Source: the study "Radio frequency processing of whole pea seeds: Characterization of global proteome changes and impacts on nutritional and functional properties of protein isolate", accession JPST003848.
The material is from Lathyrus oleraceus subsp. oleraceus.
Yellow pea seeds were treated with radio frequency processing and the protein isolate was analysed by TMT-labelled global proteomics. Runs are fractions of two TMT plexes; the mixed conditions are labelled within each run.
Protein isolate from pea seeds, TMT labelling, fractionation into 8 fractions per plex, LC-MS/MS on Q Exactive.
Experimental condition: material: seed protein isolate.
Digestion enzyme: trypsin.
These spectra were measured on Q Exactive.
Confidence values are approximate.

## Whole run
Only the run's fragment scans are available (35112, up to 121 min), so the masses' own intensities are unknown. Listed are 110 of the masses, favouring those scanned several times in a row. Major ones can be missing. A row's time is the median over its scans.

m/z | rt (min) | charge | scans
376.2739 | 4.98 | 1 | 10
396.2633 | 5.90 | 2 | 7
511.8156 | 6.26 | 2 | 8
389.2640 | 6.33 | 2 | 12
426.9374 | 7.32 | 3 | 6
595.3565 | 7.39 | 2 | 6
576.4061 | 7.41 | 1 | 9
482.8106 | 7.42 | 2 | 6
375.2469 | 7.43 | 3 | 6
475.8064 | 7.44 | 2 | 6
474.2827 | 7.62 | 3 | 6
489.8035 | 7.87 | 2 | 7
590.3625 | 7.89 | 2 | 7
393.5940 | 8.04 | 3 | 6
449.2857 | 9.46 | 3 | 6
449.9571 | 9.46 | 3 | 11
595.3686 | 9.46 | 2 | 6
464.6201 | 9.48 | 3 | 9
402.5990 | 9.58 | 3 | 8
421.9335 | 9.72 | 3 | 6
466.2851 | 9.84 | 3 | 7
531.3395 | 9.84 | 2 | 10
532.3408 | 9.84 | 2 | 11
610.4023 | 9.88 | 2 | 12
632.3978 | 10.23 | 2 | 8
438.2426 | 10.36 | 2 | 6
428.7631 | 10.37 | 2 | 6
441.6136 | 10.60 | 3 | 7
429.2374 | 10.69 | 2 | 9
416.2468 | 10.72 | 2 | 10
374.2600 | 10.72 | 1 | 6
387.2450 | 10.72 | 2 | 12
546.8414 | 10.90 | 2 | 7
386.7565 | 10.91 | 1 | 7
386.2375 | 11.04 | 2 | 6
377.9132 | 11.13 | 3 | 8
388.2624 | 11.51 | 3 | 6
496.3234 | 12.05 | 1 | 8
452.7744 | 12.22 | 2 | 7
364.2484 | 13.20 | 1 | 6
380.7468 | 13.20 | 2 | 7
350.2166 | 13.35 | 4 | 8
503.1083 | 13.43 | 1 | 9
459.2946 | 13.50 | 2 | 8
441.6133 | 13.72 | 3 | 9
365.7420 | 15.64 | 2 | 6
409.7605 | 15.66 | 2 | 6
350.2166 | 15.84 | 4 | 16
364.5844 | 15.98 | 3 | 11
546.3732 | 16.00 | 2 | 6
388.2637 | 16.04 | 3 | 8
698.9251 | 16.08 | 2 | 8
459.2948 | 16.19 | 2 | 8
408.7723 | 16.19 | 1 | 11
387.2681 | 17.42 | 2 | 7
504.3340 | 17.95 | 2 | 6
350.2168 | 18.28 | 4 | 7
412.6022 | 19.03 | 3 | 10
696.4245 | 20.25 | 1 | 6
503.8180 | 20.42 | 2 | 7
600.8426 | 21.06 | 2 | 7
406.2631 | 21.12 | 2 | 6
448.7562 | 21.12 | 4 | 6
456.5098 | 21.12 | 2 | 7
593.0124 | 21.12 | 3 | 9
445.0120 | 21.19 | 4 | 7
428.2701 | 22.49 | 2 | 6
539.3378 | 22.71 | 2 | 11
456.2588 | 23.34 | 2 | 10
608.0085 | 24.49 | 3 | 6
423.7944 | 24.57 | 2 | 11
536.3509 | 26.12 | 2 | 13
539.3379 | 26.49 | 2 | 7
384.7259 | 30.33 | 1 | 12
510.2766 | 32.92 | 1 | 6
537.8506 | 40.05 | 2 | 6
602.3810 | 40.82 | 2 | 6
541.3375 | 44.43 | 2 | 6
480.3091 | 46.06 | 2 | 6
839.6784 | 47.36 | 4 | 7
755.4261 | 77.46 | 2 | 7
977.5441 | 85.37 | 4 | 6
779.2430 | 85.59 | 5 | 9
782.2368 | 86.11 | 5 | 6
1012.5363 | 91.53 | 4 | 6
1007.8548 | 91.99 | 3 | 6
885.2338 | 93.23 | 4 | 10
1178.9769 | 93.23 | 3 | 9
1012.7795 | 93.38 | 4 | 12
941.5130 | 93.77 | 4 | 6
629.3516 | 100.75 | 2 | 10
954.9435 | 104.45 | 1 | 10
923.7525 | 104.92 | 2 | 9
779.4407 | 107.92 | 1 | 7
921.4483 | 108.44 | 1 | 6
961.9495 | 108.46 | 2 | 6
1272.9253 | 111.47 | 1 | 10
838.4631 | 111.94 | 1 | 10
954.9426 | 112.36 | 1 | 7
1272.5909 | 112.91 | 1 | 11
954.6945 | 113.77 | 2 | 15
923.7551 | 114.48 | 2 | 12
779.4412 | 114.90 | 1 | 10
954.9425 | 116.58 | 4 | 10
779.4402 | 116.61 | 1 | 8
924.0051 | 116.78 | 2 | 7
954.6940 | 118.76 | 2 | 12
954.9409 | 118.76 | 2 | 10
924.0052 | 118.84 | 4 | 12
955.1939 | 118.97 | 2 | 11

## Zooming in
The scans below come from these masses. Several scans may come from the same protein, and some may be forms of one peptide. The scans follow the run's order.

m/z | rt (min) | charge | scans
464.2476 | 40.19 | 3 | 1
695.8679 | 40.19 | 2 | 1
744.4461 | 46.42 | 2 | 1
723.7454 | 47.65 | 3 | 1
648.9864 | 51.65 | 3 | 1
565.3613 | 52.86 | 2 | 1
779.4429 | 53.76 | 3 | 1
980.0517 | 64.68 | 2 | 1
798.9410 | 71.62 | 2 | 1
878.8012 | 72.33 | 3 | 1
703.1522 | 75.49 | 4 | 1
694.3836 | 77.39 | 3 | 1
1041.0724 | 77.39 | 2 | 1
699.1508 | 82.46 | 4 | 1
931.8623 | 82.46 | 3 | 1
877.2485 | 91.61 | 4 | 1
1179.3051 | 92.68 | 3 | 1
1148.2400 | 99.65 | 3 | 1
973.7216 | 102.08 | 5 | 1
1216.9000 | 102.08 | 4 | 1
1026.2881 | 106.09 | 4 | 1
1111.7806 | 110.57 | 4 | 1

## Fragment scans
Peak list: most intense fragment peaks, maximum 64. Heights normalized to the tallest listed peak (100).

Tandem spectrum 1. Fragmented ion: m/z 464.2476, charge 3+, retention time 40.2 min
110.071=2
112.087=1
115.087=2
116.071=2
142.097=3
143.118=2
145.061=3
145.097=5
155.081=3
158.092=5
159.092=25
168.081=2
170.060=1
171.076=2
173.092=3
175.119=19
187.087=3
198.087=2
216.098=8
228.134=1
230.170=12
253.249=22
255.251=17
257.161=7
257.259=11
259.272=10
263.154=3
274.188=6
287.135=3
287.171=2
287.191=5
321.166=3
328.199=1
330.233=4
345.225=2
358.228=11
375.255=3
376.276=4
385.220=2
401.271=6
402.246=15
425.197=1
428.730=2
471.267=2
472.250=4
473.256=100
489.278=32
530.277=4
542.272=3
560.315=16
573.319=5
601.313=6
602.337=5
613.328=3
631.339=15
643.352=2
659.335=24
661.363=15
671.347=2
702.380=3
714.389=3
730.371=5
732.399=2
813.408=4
Assignment: [+229.1629]-GADWATASGAVR, 99%
Protein: Aminoaldehyde dehydrogenase 2, peroxisomal (AMADH2, Q93YB2)
Annotation: 112.09 = imm(R-NH3), 145.06 = internal-SG, 145.10 = internal-AT-CO, 155.08 = internal-AT-H2O, 158.09 = y1-NH3, 159.09 = imm(W), 173.09 = internal-AT, 175.12 = y1, 198.09 = internal-ASG-H2O, 216.10 = internal-ASG, 228.13 = internal-GAV, 230.17 = intact tag, 257.16 = y2-NH3, 274.19 = y2, 287.14 = internal-ASGA, 287.19 = b1, 328.20 = y3-NH3, 330.23 = a2, 345.23 = y3, 358.23 = b2, 385.22 = y4-NH3, 402.25 = y4, 471.27 = y5-H2O, 472.25 = y5-NH3, 473.26 = b3, 489.28 = y5, 560.32 = y6, 631.34 = a4, 643.35 = y7-H2O, 659.34 = b4, 661.36 = y7, 702.38 = a5, 714.39 = y8-H2O, 730.37 = b5, 732.40 = y8, 813.41 = b6-H2O

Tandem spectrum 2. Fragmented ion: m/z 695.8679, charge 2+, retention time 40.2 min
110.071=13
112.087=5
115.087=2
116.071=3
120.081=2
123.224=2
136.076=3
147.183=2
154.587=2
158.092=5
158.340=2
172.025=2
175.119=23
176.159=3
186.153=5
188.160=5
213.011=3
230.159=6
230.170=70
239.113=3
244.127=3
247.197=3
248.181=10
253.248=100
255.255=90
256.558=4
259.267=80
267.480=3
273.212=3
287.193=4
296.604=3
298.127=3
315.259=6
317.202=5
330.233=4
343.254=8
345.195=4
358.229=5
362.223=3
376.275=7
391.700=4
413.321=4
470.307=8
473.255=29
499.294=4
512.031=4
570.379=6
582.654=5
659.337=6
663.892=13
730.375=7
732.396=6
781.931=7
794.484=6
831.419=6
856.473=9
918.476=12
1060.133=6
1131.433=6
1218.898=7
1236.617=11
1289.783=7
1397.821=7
Same neutral mass as scan 1, in a different charge state and at about the same time. The peaks in common include that scan's b1, b2, b3, b4, b5, y1 and y8.
Assignment: [+229.1629]-GADWATASGAVR, 99%
Protein: Aminoaldehyde dehydrogenase 2, peroxisomal (AMADH2, Q93YB2)
Annotation: 112.09 = imm(R-NH3), 158.09 = y1-NH3, 175.12 = y1, 230.17 = intact tag, 287.19 = b1, 330.23 = a2, 358.23 = b2, 473.26 = b3, 659.34 = b4, 730.38 = b5, 732.40 = y8, 831.42 = b6, 918.48 = y9

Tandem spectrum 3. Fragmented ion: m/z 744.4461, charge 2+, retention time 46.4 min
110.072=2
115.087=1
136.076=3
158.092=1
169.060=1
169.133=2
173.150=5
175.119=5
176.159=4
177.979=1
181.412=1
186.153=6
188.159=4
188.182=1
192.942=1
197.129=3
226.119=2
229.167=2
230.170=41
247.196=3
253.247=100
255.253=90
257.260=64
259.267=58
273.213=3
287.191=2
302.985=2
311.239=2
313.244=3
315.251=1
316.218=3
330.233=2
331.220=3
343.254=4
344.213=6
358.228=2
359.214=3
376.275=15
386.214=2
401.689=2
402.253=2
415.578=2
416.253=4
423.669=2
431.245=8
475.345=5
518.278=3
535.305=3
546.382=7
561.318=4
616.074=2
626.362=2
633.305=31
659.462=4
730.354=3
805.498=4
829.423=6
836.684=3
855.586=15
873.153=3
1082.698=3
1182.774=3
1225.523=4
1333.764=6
Assignment: [+229.1629]-NSSDPVLAVK[+229.1629], 99%
Protein: Galactokinase (KIW84_040829, A0A9D5AQB7)
Annotation: 230.17 = intact tag, 316.22 = a1, 344.21 = b1, 376.28 = y1, 431.25 = b2, 475.35 = y2, 518.28 = b3, 546.38 = y3, 633.31 = b4, 659.46 = y4, 730.35 = b5, 829.42 = b6, 855.59 = y6

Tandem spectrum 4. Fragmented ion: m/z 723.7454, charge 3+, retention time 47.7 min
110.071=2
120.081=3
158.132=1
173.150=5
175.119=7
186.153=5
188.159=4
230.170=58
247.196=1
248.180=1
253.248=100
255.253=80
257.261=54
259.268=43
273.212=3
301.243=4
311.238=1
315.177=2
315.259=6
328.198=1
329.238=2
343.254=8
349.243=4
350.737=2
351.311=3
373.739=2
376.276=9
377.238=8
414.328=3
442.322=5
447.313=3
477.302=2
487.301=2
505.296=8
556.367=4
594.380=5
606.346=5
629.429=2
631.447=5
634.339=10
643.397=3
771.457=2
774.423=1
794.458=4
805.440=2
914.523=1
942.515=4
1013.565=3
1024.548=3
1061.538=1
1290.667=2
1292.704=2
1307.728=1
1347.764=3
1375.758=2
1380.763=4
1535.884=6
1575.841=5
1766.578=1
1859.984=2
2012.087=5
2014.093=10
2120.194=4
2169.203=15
Assignment: [+229.1629]-FQEPGK[+229.1629]TEAEFAK[+229.1629], 90%
Protein: soluble epoxide hydrolase (KIW84_030575, A0A9D4XSR8)
Annotation: 120.08 = imm(F), 230.17 = intact tag, 349.24 = a1, 376.28 = y1, 377.24 = b1, 447.31 = y2, 477.30 = a2, 505.30 = b2, 594.38 = y3, 606.35 = a3, 634.34 = b3, 794.46 = y5, 1024.55 = y7, 1347.76 = a8, 1375.76 = b8, 1535.88 = y10, 1575.84 = b10, 2169.20 = p

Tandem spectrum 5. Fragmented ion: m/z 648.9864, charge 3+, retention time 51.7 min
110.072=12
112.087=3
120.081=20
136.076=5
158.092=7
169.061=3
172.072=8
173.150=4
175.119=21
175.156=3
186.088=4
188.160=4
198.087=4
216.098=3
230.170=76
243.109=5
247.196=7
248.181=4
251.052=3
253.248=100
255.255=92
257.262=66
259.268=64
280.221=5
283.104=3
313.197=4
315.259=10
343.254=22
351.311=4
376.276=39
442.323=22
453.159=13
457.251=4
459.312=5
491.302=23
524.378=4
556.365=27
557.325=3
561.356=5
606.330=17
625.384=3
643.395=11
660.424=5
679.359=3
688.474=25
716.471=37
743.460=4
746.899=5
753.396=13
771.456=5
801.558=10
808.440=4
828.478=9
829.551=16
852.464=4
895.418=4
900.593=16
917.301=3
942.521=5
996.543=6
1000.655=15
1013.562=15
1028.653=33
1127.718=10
Assignment: [+229.1629]-K[+229.1629]EIAQVTC[+45.9877]DC[+45.9877]ER, 90%
Protein: Galactokinase (KIW84_040829, A0A9D5AQB7)
Annotation: 112.09 = imm(R-NH3), 158.09 = y1-NH3, 175.12 = y1, 230.17 = intact tag, 453.16 = y3, 688.47 = a2, 716.47 = b2, 746.90 = b9++, 801.56 = a3, 829.55 = b3, 900.59 = b4, 917.30 = y7, 1000.66 = a5, 1028.65 = b5, 1127.72 = b6

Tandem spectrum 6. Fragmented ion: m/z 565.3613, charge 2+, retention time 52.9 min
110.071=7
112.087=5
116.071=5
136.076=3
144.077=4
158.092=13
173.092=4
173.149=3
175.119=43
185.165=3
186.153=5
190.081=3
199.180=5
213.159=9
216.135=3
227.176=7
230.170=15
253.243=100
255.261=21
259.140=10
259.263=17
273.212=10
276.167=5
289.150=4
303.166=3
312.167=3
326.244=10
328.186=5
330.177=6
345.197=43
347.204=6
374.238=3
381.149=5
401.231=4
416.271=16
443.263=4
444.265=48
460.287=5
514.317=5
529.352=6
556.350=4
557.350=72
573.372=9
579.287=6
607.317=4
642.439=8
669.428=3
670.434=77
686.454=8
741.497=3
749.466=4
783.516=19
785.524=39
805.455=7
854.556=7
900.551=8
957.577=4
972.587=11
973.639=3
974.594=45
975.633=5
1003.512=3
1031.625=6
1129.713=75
Assignment: [+229.1629]-DVILIATR, 99%
Protein: 40S ribosomal protein S7 (KIW84_011020, A0A9D4YMG3)
Annotation: 112.09 = imm(R-NH3), 158.09 = y1-NH3, 173.09 = internal-AT, 175.12 = y1, 185.17 = internal-VI-CO, 199.18 = internal-IL-CO, 213.16 = internal-VI, 227.18 = internal-IL, 230.17 = intact tag, 259.14 = y2-NH3, 276.17 = y2, 326.24 = internal-VIL, 330.18 = y3-NH3, 345.20 = b1, 347.20 = y3, 416.27 = a2, 443.26 = y4-NH3, 444.27 = b2, 460.29 = y4, 529.35 = a3, 556.35 = p-H2O++, 557.35 = b3, 573.37 = y5, 642.44 = a4, 669.43 = y6-NH3, 670.43 = b4, 686.45 = y6, 783.52 = b5, 785.52 = y7, 854.56 = b6, 1129.71 = p

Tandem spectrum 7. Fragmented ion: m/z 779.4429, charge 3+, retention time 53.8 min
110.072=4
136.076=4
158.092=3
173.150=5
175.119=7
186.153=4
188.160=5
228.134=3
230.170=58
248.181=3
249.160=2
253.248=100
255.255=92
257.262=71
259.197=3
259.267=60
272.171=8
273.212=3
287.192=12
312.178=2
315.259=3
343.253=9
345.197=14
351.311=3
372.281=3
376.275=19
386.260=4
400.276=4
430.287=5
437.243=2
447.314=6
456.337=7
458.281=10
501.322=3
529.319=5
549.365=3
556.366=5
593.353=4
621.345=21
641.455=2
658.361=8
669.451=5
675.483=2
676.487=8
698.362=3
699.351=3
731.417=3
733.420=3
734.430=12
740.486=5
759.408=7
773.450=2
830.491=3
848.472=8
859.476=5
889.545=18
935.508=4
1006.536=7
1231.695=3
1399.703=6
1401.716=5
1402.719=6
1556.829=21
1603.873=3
Assignment: [+229.1629]-DLYINSAVQVDVSGNRK[+229.1629], 90%
Protein: 40S ribosomal protein S7 (KIW84_011020, A0A9D4YMG3)
Annotation: 136.08 = imm(Y), 230.17 = intact tag, 345.20 = b1, 376.28 = y1, 430.29 = a2, 458.28 = b2, 593.35 = a3, 621.35 = b3, 734.43 = b4, 773.45 = y5-NH3, 848.47 = b5, 889.55 = y6, 935.51 = b6, 1006.54 = b7, 1231.70 = y9

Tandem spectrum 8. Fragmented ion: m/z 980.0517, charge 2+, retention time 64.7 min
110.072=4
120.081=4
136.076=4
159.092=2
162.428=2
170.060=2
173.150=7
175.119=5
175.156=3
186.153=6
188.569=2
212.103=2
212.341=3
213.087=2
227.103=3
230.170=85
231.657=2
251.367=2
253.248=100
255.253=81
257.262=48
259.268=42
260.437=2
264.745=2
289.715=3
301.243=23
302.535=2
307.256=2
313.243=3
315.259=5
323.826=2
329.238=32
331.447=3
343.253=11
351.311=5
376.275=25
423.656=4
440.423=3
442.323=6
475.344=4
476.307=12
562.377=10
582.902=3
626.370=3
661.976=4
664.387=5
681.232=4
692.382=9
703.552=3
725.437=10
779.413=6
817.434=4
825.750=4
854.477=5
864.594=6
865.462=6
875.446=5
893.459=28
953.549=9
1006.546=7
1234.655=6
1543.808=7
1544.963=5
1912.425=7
Assignment: [+229.1629]-VFSESNIVEYSVK[+229.1629], 99%
Protein: NTF2-like domain-containing protein (KIW84_064664, A0A9D4WEY6)
Annotation: 120.08 = imm(F), 136.08 = imm(Y), 230.17 = intact tag, 301.24 = a1, 329.24 = b1, 376.28 = y1, 475.34 = y2, 476.31 = b2, 562.38 = y3, 664.39 = a4, 692.38 = b4, 725.44 = y4, 779.41 = b5, 854.48 = y5, 865.46 = a6, 875.45 = b6-H2O, 893.46 = b6, 953.55 = y6, 1006.55 = b7, 1234.66 = b9

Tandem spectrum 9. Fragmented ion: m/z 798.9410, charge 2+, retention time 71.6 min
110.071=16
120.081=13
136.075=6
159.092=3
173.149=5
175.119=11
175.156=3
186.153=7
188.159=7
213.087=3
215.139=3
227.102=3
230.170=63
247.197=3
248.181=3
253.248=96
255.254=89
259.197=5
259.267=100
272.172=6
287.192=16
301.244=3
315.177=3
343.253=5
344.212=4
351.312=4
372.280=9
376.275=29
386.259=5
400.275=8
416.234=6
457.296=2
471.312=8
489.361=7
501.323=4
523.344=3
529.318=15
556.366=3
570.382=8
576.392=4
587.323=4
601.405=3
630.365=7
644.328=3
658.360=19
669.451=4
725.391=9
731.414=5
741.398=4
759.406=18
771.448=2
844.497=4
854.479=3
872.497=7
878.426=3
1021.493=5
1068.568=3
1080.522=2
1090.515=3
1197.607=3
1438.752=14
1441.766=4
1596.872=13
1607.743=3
Assignment: not identified

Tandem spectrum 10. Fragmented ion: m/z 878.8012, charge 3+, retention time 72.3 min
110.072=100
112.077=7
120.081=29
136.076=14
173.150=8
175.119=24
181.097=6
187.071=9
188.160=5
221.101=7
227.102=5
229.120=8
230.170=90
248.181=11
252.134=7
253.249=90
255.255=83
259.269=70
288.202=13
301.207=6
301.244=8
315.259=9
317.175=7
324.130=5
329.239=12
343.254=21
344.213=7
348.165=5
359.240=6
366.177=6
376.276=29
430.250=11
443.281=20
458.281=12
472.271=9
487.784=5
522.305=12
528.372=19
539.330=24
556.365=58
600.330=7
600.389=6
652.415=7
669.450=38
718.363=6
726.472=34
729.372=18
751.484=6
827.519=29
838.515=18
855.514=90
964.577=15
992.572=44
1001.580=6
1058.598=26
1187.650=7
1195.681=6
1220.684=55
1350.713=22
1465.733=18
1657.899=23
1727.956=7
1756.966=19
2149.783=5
Assignment: [+229.1629]-VNLIGEHIDYEGYSVLPM[+15.9949]AIR, 99%
Protein: Galactokinase (KIW84_040829, A0A9D5AQB7)
Annotation: 110.07 = imm(H), 136.08 = imm(Y), 175.12 = y1, 187.07 = internal-GE, 229.12 = internal-ID, 230.17 = intact tag, 288.20 = y2, 301.24 = a1, 324.13 = internal-GEH, 329.24 = b1, 359.24 = y3, 366.18 = internal-HID, 443.28 = b2, 487.78 = b7-H2O++, 528.37 = a3, 539.33 = y5-CH4SO, 556.37 = b3, 652.42 = y6-CH4SO, 669.45 = b4, 726.47 = b5, 751.48 = y7-CH4SO, 827.52 = a6, 838.52 = y8-CH4SO, 855.51 = b6, 964.58 = a7, 992.57 = b7, 1001.58 = y9-CH4SO, 1058.60 = y10-CH4SO, 1187.65 = y11-CH4SO, 1220.68 = b9, 1350.71 = y12-CH4SO, 1465.73 = y13-CH4SO

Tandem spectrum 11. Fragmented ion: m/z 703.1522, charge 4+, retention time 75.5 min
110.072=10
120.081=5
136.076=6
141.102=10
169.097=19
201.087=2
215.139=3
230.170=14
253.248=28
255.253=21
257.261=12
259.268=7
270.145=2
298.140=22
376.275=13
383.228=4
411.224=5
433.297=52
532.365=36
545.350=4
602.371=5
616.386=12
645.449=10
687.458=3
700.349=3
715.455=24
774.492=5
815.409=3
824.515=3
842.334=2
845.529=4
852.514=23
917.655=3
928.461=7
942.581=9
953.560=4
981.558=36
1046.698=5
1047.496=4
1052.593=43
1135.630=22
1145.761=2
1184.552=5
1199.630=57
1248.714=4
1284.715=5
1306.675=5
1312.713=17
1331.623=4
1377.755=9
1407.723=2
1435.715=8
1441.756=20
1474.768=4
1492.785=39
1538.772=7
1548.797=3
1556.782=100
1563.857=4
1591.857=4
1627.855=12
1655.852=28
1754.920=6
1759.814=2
Assignment: [+229.1629]-TLTAVHEAM[+15.9949]LEDVVLPAEIVGK[+229.1629], 99%
Protein: 40S ribosomal protein S7 (KIW84_011020, A0A9D4YMG3)
Annotation: 110.07 = imm(H), 141.10 = internal-PA-CO, 169.10 = internal-PA, 201.09 = internal-EA, 215.14 = internal-LT, 230.17 = intact tag, 298.14 = internal-PAE, 376.28 = y1, 411.22 = internal-LPAE, 433.30 = y2, 532.37 = y3, 545.35 = b3, 616.39 = b4, 645.45 = y4, 687.46 = a5, 715.46 = b5, 774.49 = y5, 824.52 = a6, 845.53 = y6, 852.51 = b6, 942.58 = y7, 953.56 = a7, 981.56 = b7, 1052.59 = b8, 1135.63 = b9-CH4SO, 1199.63 = b9, 1248.71 = b10-CH4SO, 1284.72 = a10, 1312.71 = b10, 1377.76 = b11-CH4SO, 1441.76 = b11, 1492.79 = b12-CH4SO, 1538.77 = b12-H2O, 1556.78 = b12, 1591.86 = b13-CH4SO, 1627.86 = a13, 1655.85 = b13, 1754.92 = b14

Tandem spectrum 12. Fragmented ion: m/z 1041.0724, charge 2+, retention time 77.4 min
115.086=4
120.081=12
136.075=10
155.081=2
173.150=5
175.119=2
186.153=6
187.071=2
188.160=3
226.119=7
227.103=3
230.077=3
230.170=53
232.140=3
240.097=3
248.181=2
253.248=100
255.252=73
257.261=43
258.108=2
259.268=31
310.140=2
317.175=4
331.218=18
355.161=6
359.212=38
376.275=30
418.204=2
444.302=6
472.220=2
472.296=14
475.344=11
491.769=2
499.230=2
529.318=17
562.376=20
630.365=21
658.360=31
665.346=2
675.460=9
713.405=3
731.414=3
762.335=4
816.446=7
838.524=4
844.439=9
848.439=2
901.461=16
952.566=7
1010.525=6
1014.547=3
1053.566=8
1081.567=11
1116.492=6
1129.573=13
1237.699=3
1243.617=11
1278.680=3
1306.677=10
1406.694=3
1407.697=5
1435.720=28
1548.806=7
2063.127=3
Assignment: [+229.1629]-ELGEWGLDNYLSVK[+229.1629], 99%
Protein: Aminoaldehyde dehydrogenase 2, peroxisomal (AMADH2, Q93YB2)
Annotation: 136.08 = imm(Y), 230.17 = intact tag, 331.22 = a1, 359.21 = b1, 376.28 = y1, 444.30 = a2, 472.22 = internal-WGLD, 472.30 = b2, 475.34 = y2, 529.32 = b3, 562.38 = y3, 630.37 = a4, 658.36 = b4, 675.46 = y4, 816.45 = a5, 838.52 = y5, 844.44 = b5, 901.46 = b6, 952.57 = y6, 1014.55 = b7, 1129.57 = b8, 1237.70 = y9, 1243.62 = b9

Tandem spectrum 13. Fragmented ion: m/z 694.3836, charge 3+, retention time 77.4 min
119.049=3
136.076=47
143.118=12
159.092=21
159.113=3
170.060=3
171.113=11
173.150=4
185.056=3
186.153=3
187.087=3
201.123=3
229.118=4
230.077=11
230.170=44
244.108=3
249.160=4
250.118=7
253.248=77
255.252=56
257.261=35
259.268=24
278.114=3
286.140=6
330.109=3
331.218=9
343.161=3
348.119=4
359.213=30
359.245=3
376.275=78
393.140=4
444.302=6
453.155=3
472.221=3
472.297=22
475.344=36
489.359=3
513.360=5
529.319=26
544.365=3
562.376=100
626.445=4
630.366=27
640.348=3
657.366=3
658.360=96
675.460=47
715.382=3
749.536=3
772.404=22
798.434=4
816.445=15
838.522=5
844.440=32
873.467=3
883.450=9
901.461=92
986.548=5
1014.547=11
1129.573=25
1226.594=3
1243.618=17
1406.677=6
The same neutral mass as scan 12, at another charge and at about the same time. Shared peaks include that scan's b7, b8, b9, y1, y2, y3, y4 and y5.
Assignment: [+229.1629]-ELGEWGLDNYLSVK[+229.1629], 99%
Protein: Aminoaldehyde dehydrogenase 2, peroxisomal (AMADH2, Q93YB2)
Annotation: 136.08 = imm(Y), 143.12 = internal-LG-CO, 159.09 = imm(W), 171.11 = internal-LG, 201.12 = internal-LS, 229.12 = internal-LD, 230.08 = internal-DN, 230.17 = intact tag, 244.11 = internal-WG, 250.12 = internal-NY-CO, 278.11 = internal-NY, 286.14 = internal-GLD, 331.22 = a1, 343.16 = internal-LDN, 359.21 = b1, 359.25 = y1-NH3, 376.28 = y1, 393.14 = internal-DNY, 444.30 = a2, 472.22 = internal-WGLD, 472.30 = b2, 475.34 = y2, 529.32 = b3, 544.37 = y3-H2O, 562.38 = y3, 630.37 = a4, 640.35 = b4-H2O, 658.36 = b4, 675.46 = y4, 816.45 = a5, 838.52 = y5, 844.44 = b5, 873.47 = a6, 883.45 = b6-H2O, 901.46 = b6, 986.55 = a7, 1014.55 = b7, 1129.57 = b8, 1226.59 = b9-NH3, 1243.62 = b9, 1406.68 = b10

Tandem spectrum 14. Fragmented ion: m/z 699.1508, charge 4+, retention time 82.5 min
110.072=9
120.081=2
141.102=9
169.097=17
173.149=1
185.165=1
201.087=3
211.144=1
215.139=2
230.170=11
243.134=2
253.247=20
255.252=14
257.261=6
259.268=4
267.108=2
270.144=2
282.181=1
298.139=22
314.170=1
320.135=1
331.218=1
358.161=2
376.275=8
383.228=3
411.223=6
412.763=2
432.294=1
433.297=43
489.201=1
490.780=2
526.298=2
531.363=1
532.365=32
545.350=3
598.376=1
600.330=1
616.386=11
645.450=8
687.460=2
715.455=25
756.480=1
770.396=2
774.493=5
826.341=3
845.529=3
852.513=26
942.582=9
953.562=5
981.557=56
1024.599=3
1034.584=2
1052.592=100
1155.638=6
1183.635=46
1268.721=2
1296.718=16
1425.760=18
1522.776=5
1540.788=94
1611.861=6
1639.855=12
Relative to scan 11, this peptide measures about 16.01 Da lighter. Recurring here: scan 11's b8, y1, y2, y3, y4, y5, y6 and y7. Moved by the same mass: that scan's b9 to 1183.64, b10 to 1296.72, b11 to 1425.76, b12 to 1540.79, b13 to 1639.86.
Assignment: [+229.1629]-TLTAVHEAMLEDVVLPAEIVGK[+229.1629], 99%
Protein: 40S ribosomal protein S7 (KIW84_011020, A0A9D4YMG3)
Annotation: 110.07 = imm(H), 141.10 = internal-PA-CO, 169.10 = internal-PA, 201.09 = internal-EA, 211.14 = internal-LP, 215.14 = internal-LT, 230.17 = intact tag, 243.13 = internal-LE, 267.11 = internal-HE, 282.18 = internal-LPA, 298.14 = internal-PAE, 314.17 = internal-DVV, 331.22 = b1, 358.16 = internal-LED, 376.28 = y1, 411.22 = internal-LPAE, 433.30 = y2, 489.20 = internal-MLED, 532.37 = y3, 545.35 = b3, 598.38 = b4-H2O, 616.39 = b4, 645.45 = y4, 687.46 = a5, 715.46 = b5, 756.48 = y5-H2O, 774.49 = y5, 845.53 = y6, 852.51 = b6, 942.58 = y7, 953.56 = a7, 981.56 = b7, 1024.60 = a8, 1034.58 = b8-H2O, 1052.59 = b8, 1155.64 = a9, 1183.64 = b9, 1268.72 = a10, 1296.72 = b10, 1425.76 = b11, 1522.78 = b12-H2O, 1540.79 = b12, 1611.86 = a13, 1639.86 = b13

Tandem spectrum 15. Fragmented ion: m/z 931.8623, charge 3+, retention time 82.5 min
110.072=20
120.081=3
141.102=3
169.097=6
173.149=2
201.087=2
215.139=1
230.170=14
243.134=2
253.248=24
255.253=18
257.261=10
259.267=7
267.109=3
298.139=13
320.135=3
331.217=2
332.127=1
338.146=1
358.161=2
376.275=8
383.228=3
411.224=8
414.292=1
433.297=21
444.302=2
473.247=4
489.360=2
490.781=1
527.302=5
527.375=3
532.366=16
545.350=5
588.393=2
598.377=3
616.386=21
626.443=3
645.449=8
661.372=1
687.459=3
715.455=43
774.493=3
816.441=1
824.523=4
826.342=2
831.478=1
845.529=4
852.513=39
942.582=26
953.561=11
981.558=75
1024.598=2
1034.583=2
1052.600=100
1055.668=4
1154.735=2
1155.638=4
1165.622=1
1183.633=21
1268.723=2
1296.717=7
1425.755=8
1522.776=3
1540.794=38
Same neutral mass as scan 14, in a different charge state and at about the same time. The peaks in common include that scan's b12, y1, y2, y3, y4, y5, y6 and y7.
Assignment: [+229.1629]-TLTAVHEAMLEDVVLPAEIVGK[+229.1629], 90%
Protein: 40S ribosomal protein S7 (KIW84_011020, A0A9D4YMG3)
Annotation: 110.07 = imm(H), 141.10 = internal-PA-CO, 169.10 = internal-PA, 201.09 = internal-EA, 215.14 = internal-LT, 230.17 = intact tag, 243.13 = internal-LE, 267.11 = internal-HE, 298.14 = internal-PAE, 320.14 = internal-HEA-H2O, 331.22 = b1, 332.13 = internal-EAM, 338.15 = internal-HEA, 358.16 = internal-LED, 376.28 = y1, 411.22 = internal-LPAE, 433.30 = y2, 444.30 = b2, 532.37 = y3, 545.35 = b3, 588.39 = a4, 598.38 = b4-H2O, 616.39 = b4, 645.45 = y4, 687.46 = a5, 715.46 = b5, 774.49 = y5, 824.52 = a6, 845.53 = y6, 852.51 = b6, 942.58 = y7, 953.56 = a7, 981.56 = b7, 1024.60 = a8, 1034.58 = b8-H2O, 1052.60 = b8, 1055.67 = y8, 1154.74 = y9, 1155.64 = a9, 1165.62 = b9-H2O, 1183.63 = b9, 1268.72 = a10, 1296.72 = b10, 1425.76 = b11, 1522.78 = b12-H2O, 1540.79 = b12

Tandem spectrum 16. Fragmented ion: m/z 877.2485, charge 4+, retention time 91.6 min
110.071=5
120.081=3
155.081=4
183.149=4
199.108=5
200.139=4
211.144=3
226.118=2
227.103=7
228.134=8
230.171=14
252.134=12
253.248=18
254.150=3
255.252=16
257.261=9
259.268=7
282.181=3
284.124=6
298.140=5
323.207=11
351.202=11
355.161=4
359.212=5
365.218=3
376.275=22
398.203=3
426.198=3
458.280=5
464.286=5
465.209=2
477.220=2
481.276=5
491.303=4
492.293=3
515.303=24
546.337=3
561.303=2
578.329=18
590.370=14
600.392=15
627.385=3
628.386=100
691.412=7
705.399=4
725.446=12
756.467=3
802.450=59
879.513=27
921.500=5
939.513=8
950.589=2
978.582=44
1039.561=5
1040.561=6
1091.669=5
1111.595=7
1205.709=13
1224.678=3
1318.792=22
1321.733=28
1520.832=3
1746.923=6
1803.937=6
Assignment: [+229.1629]-EVGLPPGVLNILTGLGPEAGAPLATHPDVDK[+229.1629], 99%
Protein: Aminoaldehyde dehydrogenase 2, peroxisomal (AMADH2, Q93YB2)
Annotation: 110.07 = imm(H), 155.08 = internal-PG, 183.15 = internal-LP-CO, 199.11 = internal-PE-CO, 200.14 = internal-LN-CO, 211.14 = internal-LP, 226.12 = internal-GAP, 227.10 = internal-PE, 228.13 = internal-LN, 230.17 = intact tag, 252.13 = internal-PPG, 254.15 = internal-PGV, 282.18 = internal-APL, 284.12 = internal-GPE, 298.14 = internal-PEA, 351.20 = internal-PPGV, 355.16 = internal-GPEA, 359.21 = b1, 365.22 = internal-GLPP, 376.28 = y1, 426.20 = internal-PEAGA, 458.28 = b2, 464.29 = internal-PPGVL, 481.28 = internal-PGVLN, 491.30 = y2, 515.30 = b3, 578.33 = internal-PPGVLN, 590.37 = y3, 600.39 = a4, 628.39 = b4, 705.40 = y4, 725.45 = b5, 802.45 = y5, 879.51 = b7, 921.50 = y6-H2O, 939.51 = y6, 950.59 = a8, 978.58 = b8, 1040.56 = y7, 1091.67 = b9, 1111.60 = y8, 1205.71 = b10, 1224.68 = y9, 1318.79 = b11, 1321.73 = y10, 1520.83 = y13, 1746.92 = y15, 1803.94 = y16

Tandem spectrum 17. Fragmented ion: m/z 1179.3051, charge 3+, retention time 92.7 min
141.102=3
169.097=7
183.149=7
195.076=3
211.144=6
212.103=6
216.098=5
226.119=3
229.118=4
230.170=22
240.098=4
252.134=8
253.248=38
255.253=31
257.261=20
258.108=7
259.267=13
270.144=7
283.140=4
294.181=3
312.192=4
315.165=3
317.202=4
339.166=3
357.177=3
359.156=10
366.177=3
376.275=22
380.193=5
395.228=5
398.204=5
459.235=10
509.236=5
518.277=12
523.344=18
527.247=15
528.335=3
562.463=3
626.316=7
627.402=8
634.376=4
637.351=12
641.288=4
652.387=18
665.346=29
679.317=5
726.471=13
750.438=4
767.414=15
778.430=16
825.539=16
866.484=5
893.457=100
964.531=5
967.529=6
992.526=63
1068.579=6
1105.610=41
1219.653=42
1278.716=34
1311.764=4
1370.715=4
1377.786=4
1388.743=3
Assignment: [+229.1629]-SSNFIDVINPATQEVVSQVPLTTVDEFK[+229.1629], 99%
Protein: methylmalonate-semialdehyde dehydrogenase (CoA acylating) (KIW84_072668, A0A9D4VLW2)
Annotation: 141.10 = internal-PA-CO, 169.10 = internal-PA, 183.15 = internal-PL-CO, 211.14 = internal-PL, 212.10 = internal-NP, 216.10 = internal-SQ, 229.12 = internal-ID, 230.17 = intact tag, 240.10 = internal-QE-H2O, 252.13 = internal-PAT-H2O, 258.11 = internal-QE, 270.14 = internal-PAT, 283.14 = internal-NPA, 294.18 = internal-PLT-H2O, 312.19 = internal-PLT, 315.17 = internal-VSQ, 317.20 = b1, 339.17 = internal-QEV-H2O, 357.18 = internal-QEV, 359.16 = internal-TQE, 376.28 = y1, 398.20 = internal-PATQ, 518.28 = b3, 523.34 = y2, 527.25 = internal-PATQE, 626.32 = internal-PATQEV, 634.38 = y3-H2O, 637.35 = a4, 652.39 = y3, 665.35 = b4, 750.44 = a5, 767.41 = y4, 778.43 = b5, 866.48 = y5, 893.46 = b6, 964.53 = a7, 967.53 = y6, 992.53 = b7, 1068.58 = y7, 1105.61 = b8, 1219.65 = b9, 1278.72 = y9, 1370.72 = b11-NH3, 1377.79 = y10
Likely co-fragmented peptide: [+229.1629]-GQLVVVPQNFVVAEQAGEEEGLEYVVFK[+229.1629] (3+), giving 528.34 = b3, 627.40 = b4, 726.47 = b5, 825.54 = b6, 1311.76 = b10

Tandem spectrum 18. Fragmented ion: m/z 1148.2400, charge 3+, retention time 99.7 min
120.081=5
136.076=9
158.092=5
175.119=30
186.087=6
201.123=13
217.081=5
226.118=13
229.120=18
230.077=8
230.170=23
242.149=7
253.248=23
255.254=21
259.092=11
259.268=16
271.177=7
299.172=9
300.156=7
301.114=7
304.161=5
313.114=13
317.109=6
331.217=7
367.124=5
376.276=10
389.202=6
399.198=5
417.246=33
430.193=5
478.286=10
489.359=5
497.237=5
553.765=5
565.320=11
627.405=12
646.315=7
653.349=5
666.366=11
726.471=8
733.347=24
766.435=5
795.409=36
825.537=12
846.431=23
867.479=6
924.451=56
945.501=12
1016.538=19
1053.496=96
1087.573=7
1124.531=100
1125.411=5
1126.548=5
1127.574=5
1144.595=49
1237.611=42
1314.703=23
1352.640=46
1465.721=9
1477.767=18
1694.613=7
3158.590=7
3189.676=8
Assignment: [+229.1629]-TFSTEEEAIDLANDTVYGLGAAVISNDLER, 99%
Protein: Aminoaldehyde dehydrogenase 2, peroxisomal (AMADH2, Q93YB2)
Annotation: 120.08 = imm(F), 136.08 = imm(Y), 158.09 = y1-NH3, 175.12 = y1, 186.09 = internal-AN, 201.12 = internal-TV, 217.08 = internal-DT, 229.12 = internal-ID, 230.08 = internal-ND, 230.17 = intact tag, 242.15 = internal-LGA, 259.09 = internal-EE, 299.17 = internal-LAN, 300.16 = internal-AID, 301.11 = internal-AND, 304.16 = y2, 317.11 = internal-SND, 331.22 = b1, 417.25 = y3, 430.19 = internal-NDTV, 478.29 = b2, 565.32 = b3, 646.32 = y5, 666.37 = b4, 733.35 = y6, 795.41 = b5, 846.43 = y7, 924.45 = b6, 945.50 = y8, 1016.54 = y9, 1053.50 = b7, 1087.57 = y10, 1124.53 = b8, 1127.57 = y11-NH3, 1144.60 = y11, 1237.61 = b9, 1314.70 = y13, 1352.64 = b10, 1465.72 = b11, 1477.77 = y14

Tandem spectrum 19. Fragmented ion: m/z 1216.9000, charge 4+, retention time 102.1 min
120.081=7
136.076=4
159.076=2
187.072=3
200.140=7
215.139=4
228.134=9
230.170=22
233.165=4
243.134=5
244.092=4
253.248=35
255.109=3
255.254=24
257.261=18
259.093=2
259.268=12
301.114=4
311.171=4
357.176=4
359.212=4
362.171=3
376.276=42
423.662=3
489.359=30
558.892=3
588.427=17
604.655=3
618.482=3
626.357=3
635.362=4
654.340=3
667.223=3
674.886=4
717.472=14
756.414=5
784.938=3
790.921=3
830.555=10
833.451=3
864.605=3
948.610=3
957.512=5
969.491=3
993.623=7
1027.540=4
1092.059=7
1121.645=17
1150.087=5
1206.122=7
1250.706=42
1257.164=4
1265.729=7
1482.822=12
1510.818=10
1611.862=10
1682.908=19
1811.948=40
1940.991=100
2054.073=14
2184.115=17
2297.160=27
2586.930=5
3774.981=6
Assignment: [+229.1629]-EYLK[+229.1629]EEPYTAEEIENITGENLTSFLNINASYLEVIK[+229.1629], 99%
Protein: Galactokinase (KIW84_040829, A0A9D5AQB7)
Annotation: 120.08 = imm(F), 136.08 = imm(Y), 159.08 = internal-TG, 187.07 = internal-GE, 200.14 = internal-NI-CO, 215.14 = internal-IT, 228.13 = internal-NI, 230.17 = intact tag, 243.13 = internal-EI, 244.09 = internal-EN, 259.09 = internal-EE, 301.11 = internal-GEN, 357.18 = internal-IEN, 359.21 = b1, 362.17 = internal-PYT, 376.28 = y1, 489.36 = y2, 588.43 = y3, 635.36 = b3, 717.47 = y4, 830.56 = y5, 993.62 = y6, 1027.54 = b13++, 1092.06 = b14++, 1250.71 = b6, 1265.73 = y9, 1482.82 = a8, 1510.82 = b8, 1611.86 = b9, 1682.91 = b10, 1811.95 = b11, 1940.99 = b12, 2054.07 = b13, 2297.16 = b15

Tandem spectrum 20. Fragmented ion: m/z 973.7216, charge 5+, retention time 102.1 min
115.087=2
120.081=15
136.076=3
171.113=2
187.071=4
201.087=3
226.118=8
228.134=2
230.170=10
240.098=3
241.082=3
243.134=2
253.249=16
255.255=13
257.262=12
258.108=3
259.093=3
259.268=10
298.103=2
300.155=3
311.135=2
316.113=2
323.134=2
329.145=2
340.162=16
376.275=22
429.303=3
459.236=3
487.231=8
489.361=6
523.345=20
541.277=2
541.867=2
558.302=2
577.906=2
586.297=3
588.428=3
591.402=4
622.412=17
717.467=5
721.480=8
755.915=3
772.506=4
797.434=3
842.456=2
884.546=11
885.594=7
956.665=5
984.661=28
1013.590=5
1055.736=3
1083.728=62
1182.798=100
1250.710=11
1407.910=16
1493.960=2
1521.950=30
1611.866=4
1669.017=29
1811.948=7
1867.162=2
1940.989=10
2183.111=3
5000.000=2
Same neutral mass as scan 19, at another charge and at about the same time. The peaks in common include that scan's b6, b9, b11, b12, y1, y2, y3 and y4.
Assignment: [+229.1629]-EYLK[+229.1629]EEPYTAEEIENITGENLTSFLNINASYLEVIK[+229.1629], 90%
Protein: Galactokinase (KIW84_040829, A0A9D5AQB7)
Annotation: 120.08 = imm(F), 136.08 = imm(Y), 230.17 = intact tag, 376.28 = y1, 489.36 = y2, 588.43 = y3, 717.47 = y4, 755.92 = b8++, 797.43 = b9-H2O++, 1250.71 = b6, 1611.87 = b9, 1811.95 = b11, 1940.99 = b12, 2183.11 = b14
Likely co-fragmented peptide: [+229.1629]-K[+229.1629]GQLVVVPQNFVVAEQAGEEEGLEYVVFK[+229.1629] (4+), giving 523.35 = y2, 622.41 = y3, 721.48 = y4, 772.51 = b3, 884.55 = y5, 885.59 = b4, 984.66 = b5, 1013.59 = y6, 1083.73 = b6, 1182.80 = b7, 1407.91 = b9, 1521.95 = b10, 1669.02 = b11, 1867.16 = b13

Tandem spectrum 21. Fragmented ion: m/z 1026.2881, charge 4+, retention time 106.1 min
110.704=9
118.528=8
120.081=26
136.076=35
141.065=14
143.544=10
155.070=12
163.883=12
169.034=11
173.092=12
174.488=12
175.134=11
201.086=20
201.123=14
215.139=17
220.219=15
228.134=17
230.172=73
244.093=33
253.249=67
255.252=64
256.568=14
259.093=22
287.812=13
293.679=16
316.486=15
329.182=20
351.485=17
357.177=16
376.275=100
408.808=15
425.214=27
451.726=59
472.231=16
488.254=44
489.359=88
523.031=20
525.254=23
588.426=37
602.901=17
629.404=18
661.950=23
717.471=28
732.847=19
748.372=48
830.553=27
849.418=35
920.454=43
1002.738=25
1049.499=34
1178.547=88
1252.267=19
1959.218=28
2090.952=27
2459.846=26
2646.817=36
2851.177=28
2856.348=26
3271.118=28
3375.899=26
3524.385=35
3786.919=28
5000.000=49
Relative to scan 19, this peptide measures about 762.45 Da lighter. Shared peaks include that scan's y1, y2, y3, y4 and y5. Shifted by that mass: scan 19's b6 to 488.25 (b2 here), b8 to 748.37 (b4 here), b9 to 849.42 (b5 here), b10 to 920.45 (b6 here), b11 to 1049.50 (b7 here).
Assignment: [+229.1629]-EEPYTAEEIENITGENLTSFLNINASYLEVIK[+229.1629], 90%
Protein: Galactokinase (KIW84_040829, A0A9D5AQB7)
Annotation: 120.08 = imm(F), 136.08 = imm(Y), 230.17 = intact tag, 329.18 = internal-NIT, 357.18 = internal-IEN, 376.28 = y1, 488.25 = b2, 489.36 = y2, 588.43 = y3, 717.47 = y4, 748.37 = b4, 830.55 = y5, 849.42 = b5, 920.45 = b6, 1049.50 = b7, 1178.55 = b8

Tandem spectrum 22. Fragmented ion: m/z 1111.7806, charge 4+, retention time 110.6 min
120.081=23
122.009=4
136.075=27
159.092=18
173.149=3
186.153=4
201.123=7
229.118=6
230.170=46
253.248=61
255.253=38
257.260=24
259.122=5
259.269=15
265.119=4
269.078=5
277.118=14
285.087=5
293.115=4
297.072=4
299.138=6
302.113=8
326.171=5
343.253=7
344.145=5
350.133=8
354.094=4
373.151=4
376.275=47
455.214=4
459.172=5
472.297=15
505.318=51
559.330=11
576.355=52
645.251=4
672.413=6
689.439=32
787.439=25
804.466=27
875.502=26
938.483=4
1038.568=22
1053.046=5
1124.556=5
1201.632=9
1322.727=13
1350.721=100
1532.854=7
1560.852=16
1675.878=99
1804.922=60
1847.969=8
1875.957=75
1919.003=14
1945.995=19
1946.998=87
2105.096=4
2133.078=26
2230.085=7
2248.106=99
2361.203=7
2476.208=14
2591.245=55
Assignment: [+229.1629]-LESIDC[+45.9877]GK[+229.1629]PLDEAAWDIDDVAGC[+45.9877]FEYYADLAEK[+229.1629], 90%
Protein: Aminoaldehyde dehydrogenase 2, peroxisomal (AMADH2, Q93YB2)
Annotation: 120.08 = imm(F), 136.08 = imm(Y), 159.09 = imm(W), 201.12 = internal-SI, 229.12 = internal-ID, 230.17 = intact tag, 265.12 = internal-EY-CO, 269.08 = internal-C[+45.9877]F-CO, 277.12 = internal-FE, 293.12 = internal-EY, 297.07 = internal-C[+45.9877]F, 302.11 = internal-WD, 326.17 = internal-PLD, 343.25 = b1, 344.15 = internal-DID, 350.13 = internal-YAD, 354.09 = internal-GC[+45.9877]F, 373.15 = internal-AWD, 376.28 = y1, 455.21 = internal-PLDE, 459.17 = internal-DIDD, 472.30 = b2, 505.32 = y2, 559.33 = b3, 576.36 = y3, 672.41 = b4, 689.44 = y4, 787.44 = b5, 804.47 = y5, 875.50 = y6, 938.48 = b13++, 1038.57 = y7, 1124.56 = b16++, 1201.63 = y8, 1322.73 = a8, 1350.72 = b8, 1532.85 = a10, 1560.85 = b10, 1675.88 = b11, 1804.92 = b12, 1847.97 = a13, 1875.96 = b13, 1919.00 = a14, 1947.00 = b14, 2133.08 = b15, 2230.09 = b16-H2O, 2248.11 = b16, 2361.20 = b17, 2476.21 = b18, 2591.25 = b19

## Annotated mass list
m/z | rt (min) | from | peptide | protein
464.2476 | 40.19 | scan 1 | [+229.1629]-GADWATASGAVR | AMADH2
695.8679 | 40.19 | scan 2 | [+229.1629]-GADWATASGAVR | AMADH2
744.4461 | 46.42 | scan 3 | [+229.1629]-NSSDPVLAVK[+229.1629] | Galactokinase (A0A9D5AQB7)
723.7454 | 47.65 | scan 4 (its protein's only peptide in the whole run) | [+229.1629]-FQEPGK[+229.1629]TEAEFAK[+229.1629] | soluble epoxide hydrolase (A0A9D4XSR8) (rests on one peptide)
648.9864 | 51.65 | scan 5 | [+229.1629]-K[+229.1629]EIAQVTC[+45.9877]DC[+45.9877]ER | Galactokinase (A0A9D5AQB7)
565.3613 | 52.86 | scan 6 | [+229.1629]-DVILIATR | 40S ribosomal protein S7 (A0A9D4YMG3)
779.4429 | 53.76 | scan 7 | [+229.1629]-DLYINSAVQVDVSGNRK[+229.1629] | 40S ribosomal protein S7 (A0A9D4YMG3)
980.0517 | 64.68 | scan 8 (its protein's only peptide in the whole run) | [+229.1629]-VFSESNIVEYSVK[+229.1629] | NTF2-like domain-containing protein (A0A9D4WEY6) (rests on one peptide)
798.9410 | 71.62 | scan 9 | unlabelled | -
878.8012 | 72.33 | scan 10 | [+229.1629]-VNLIGEHIDYEGYSVLPM[+15.9949]AIR | Galactokinase (A0A9D5AQB7)
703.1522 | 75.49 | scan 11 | [+229.1629]-TLTAVHEAM[+15.9949]LEDVVLPAEIVGK[+229.1629] | 40S ribosomal protein S7 (A0A9D4YMG3)
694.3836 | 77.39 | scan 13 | [+229.1629]-ELGEWGLDNYLSVK[+229.1629] | AMADH2
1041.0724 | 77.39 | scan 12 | [+229.1629]-ELGEWGLDNYLSVK[+229.1629] | AMADH2
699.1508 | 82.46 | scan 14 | [+229.1629]-TLTAVHEAMLEDVVLPAEIVGK[+229.1629] | 40S ribosomal protein S7 (A0A9D4YMG3)
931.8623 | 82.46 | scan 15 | [+229.1629]-TLTAVHEAMLEDVVLPAEIVGK[+229.1629] | 40S ribosomal protein S7 (A0A9D4YMG3)
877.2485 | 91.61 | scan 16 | [+229.1629]-EVGLPPGVLNILTGLGPEAGAPLATHPDVDK[+229.1629] | AMADH2
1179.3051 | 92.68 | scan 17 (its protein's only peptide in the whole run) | [+229.1629]-SSNFIDVINPATQEVVSQVPLTTVDEFK[+229.1629] | methylmalonate-semialdehyde dehydrogenase (CoA acylating) (A0A9D4VLW2) (rests on one peptide)
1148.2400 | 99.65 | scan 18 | [+229.1629]-TFSTEEEAIDLANDTVYGLGAAVISNDLER | AMADH2
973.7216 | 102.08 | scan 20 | [+229.1629]-EYLK[+229.1629]EEPYTAEEIENITGENLTSFLNINASYLEVIK[+229.1629] | Galactokinase (A0A9D5AQB7)
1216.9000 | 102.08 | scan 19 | [+229.1629]-EYLK[+229.1629]EEPYTAEEIENITGENLTSFLNINASYLEVIK[+229.1629] | Galactokinase (A0A9D5AQB7)
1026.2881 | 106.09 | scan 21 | [+229.1629]-EEPYTAEEIENITGENLTSFLNINASYLEVIK[+229.1629] | Galactokinase (A0A9D5AQB7)
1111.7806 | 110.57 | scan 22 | [+229.1629]-LESIDC[+45.9877]GK[+229.1629]PLDEAAWDIDDVAGC[+45.9877]FEYYADLAEK[+229.1629] | AMADH2

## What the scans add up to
- Scans 1, 2, 12, 13, 16, 18 and 22: 5 peptides of Aminoaldehyde dehydrogenase 2, peroxisomal (AMADH2, Q93YB2). These scans cover residues 63-74, 95-127, 203-233, 403-432 and 470-483 of its 503 residues.
- Scans 3, 5, 10, 19, 20 and 21: 5 peptides of Galactokinase (KIW84_040829, A0A9D5AQB7). These scans cover residues 57-77, 190-201 and 310-355 of its 497 residues.
- Scans 6, 7, 11, 14 and 15: 3 peptides of 40S ribosomal protein S7 (KIW84_011020, A0A9D4YMG3). These scans cover residues 63-79, 112-119 and 138-159 of its 211 residues.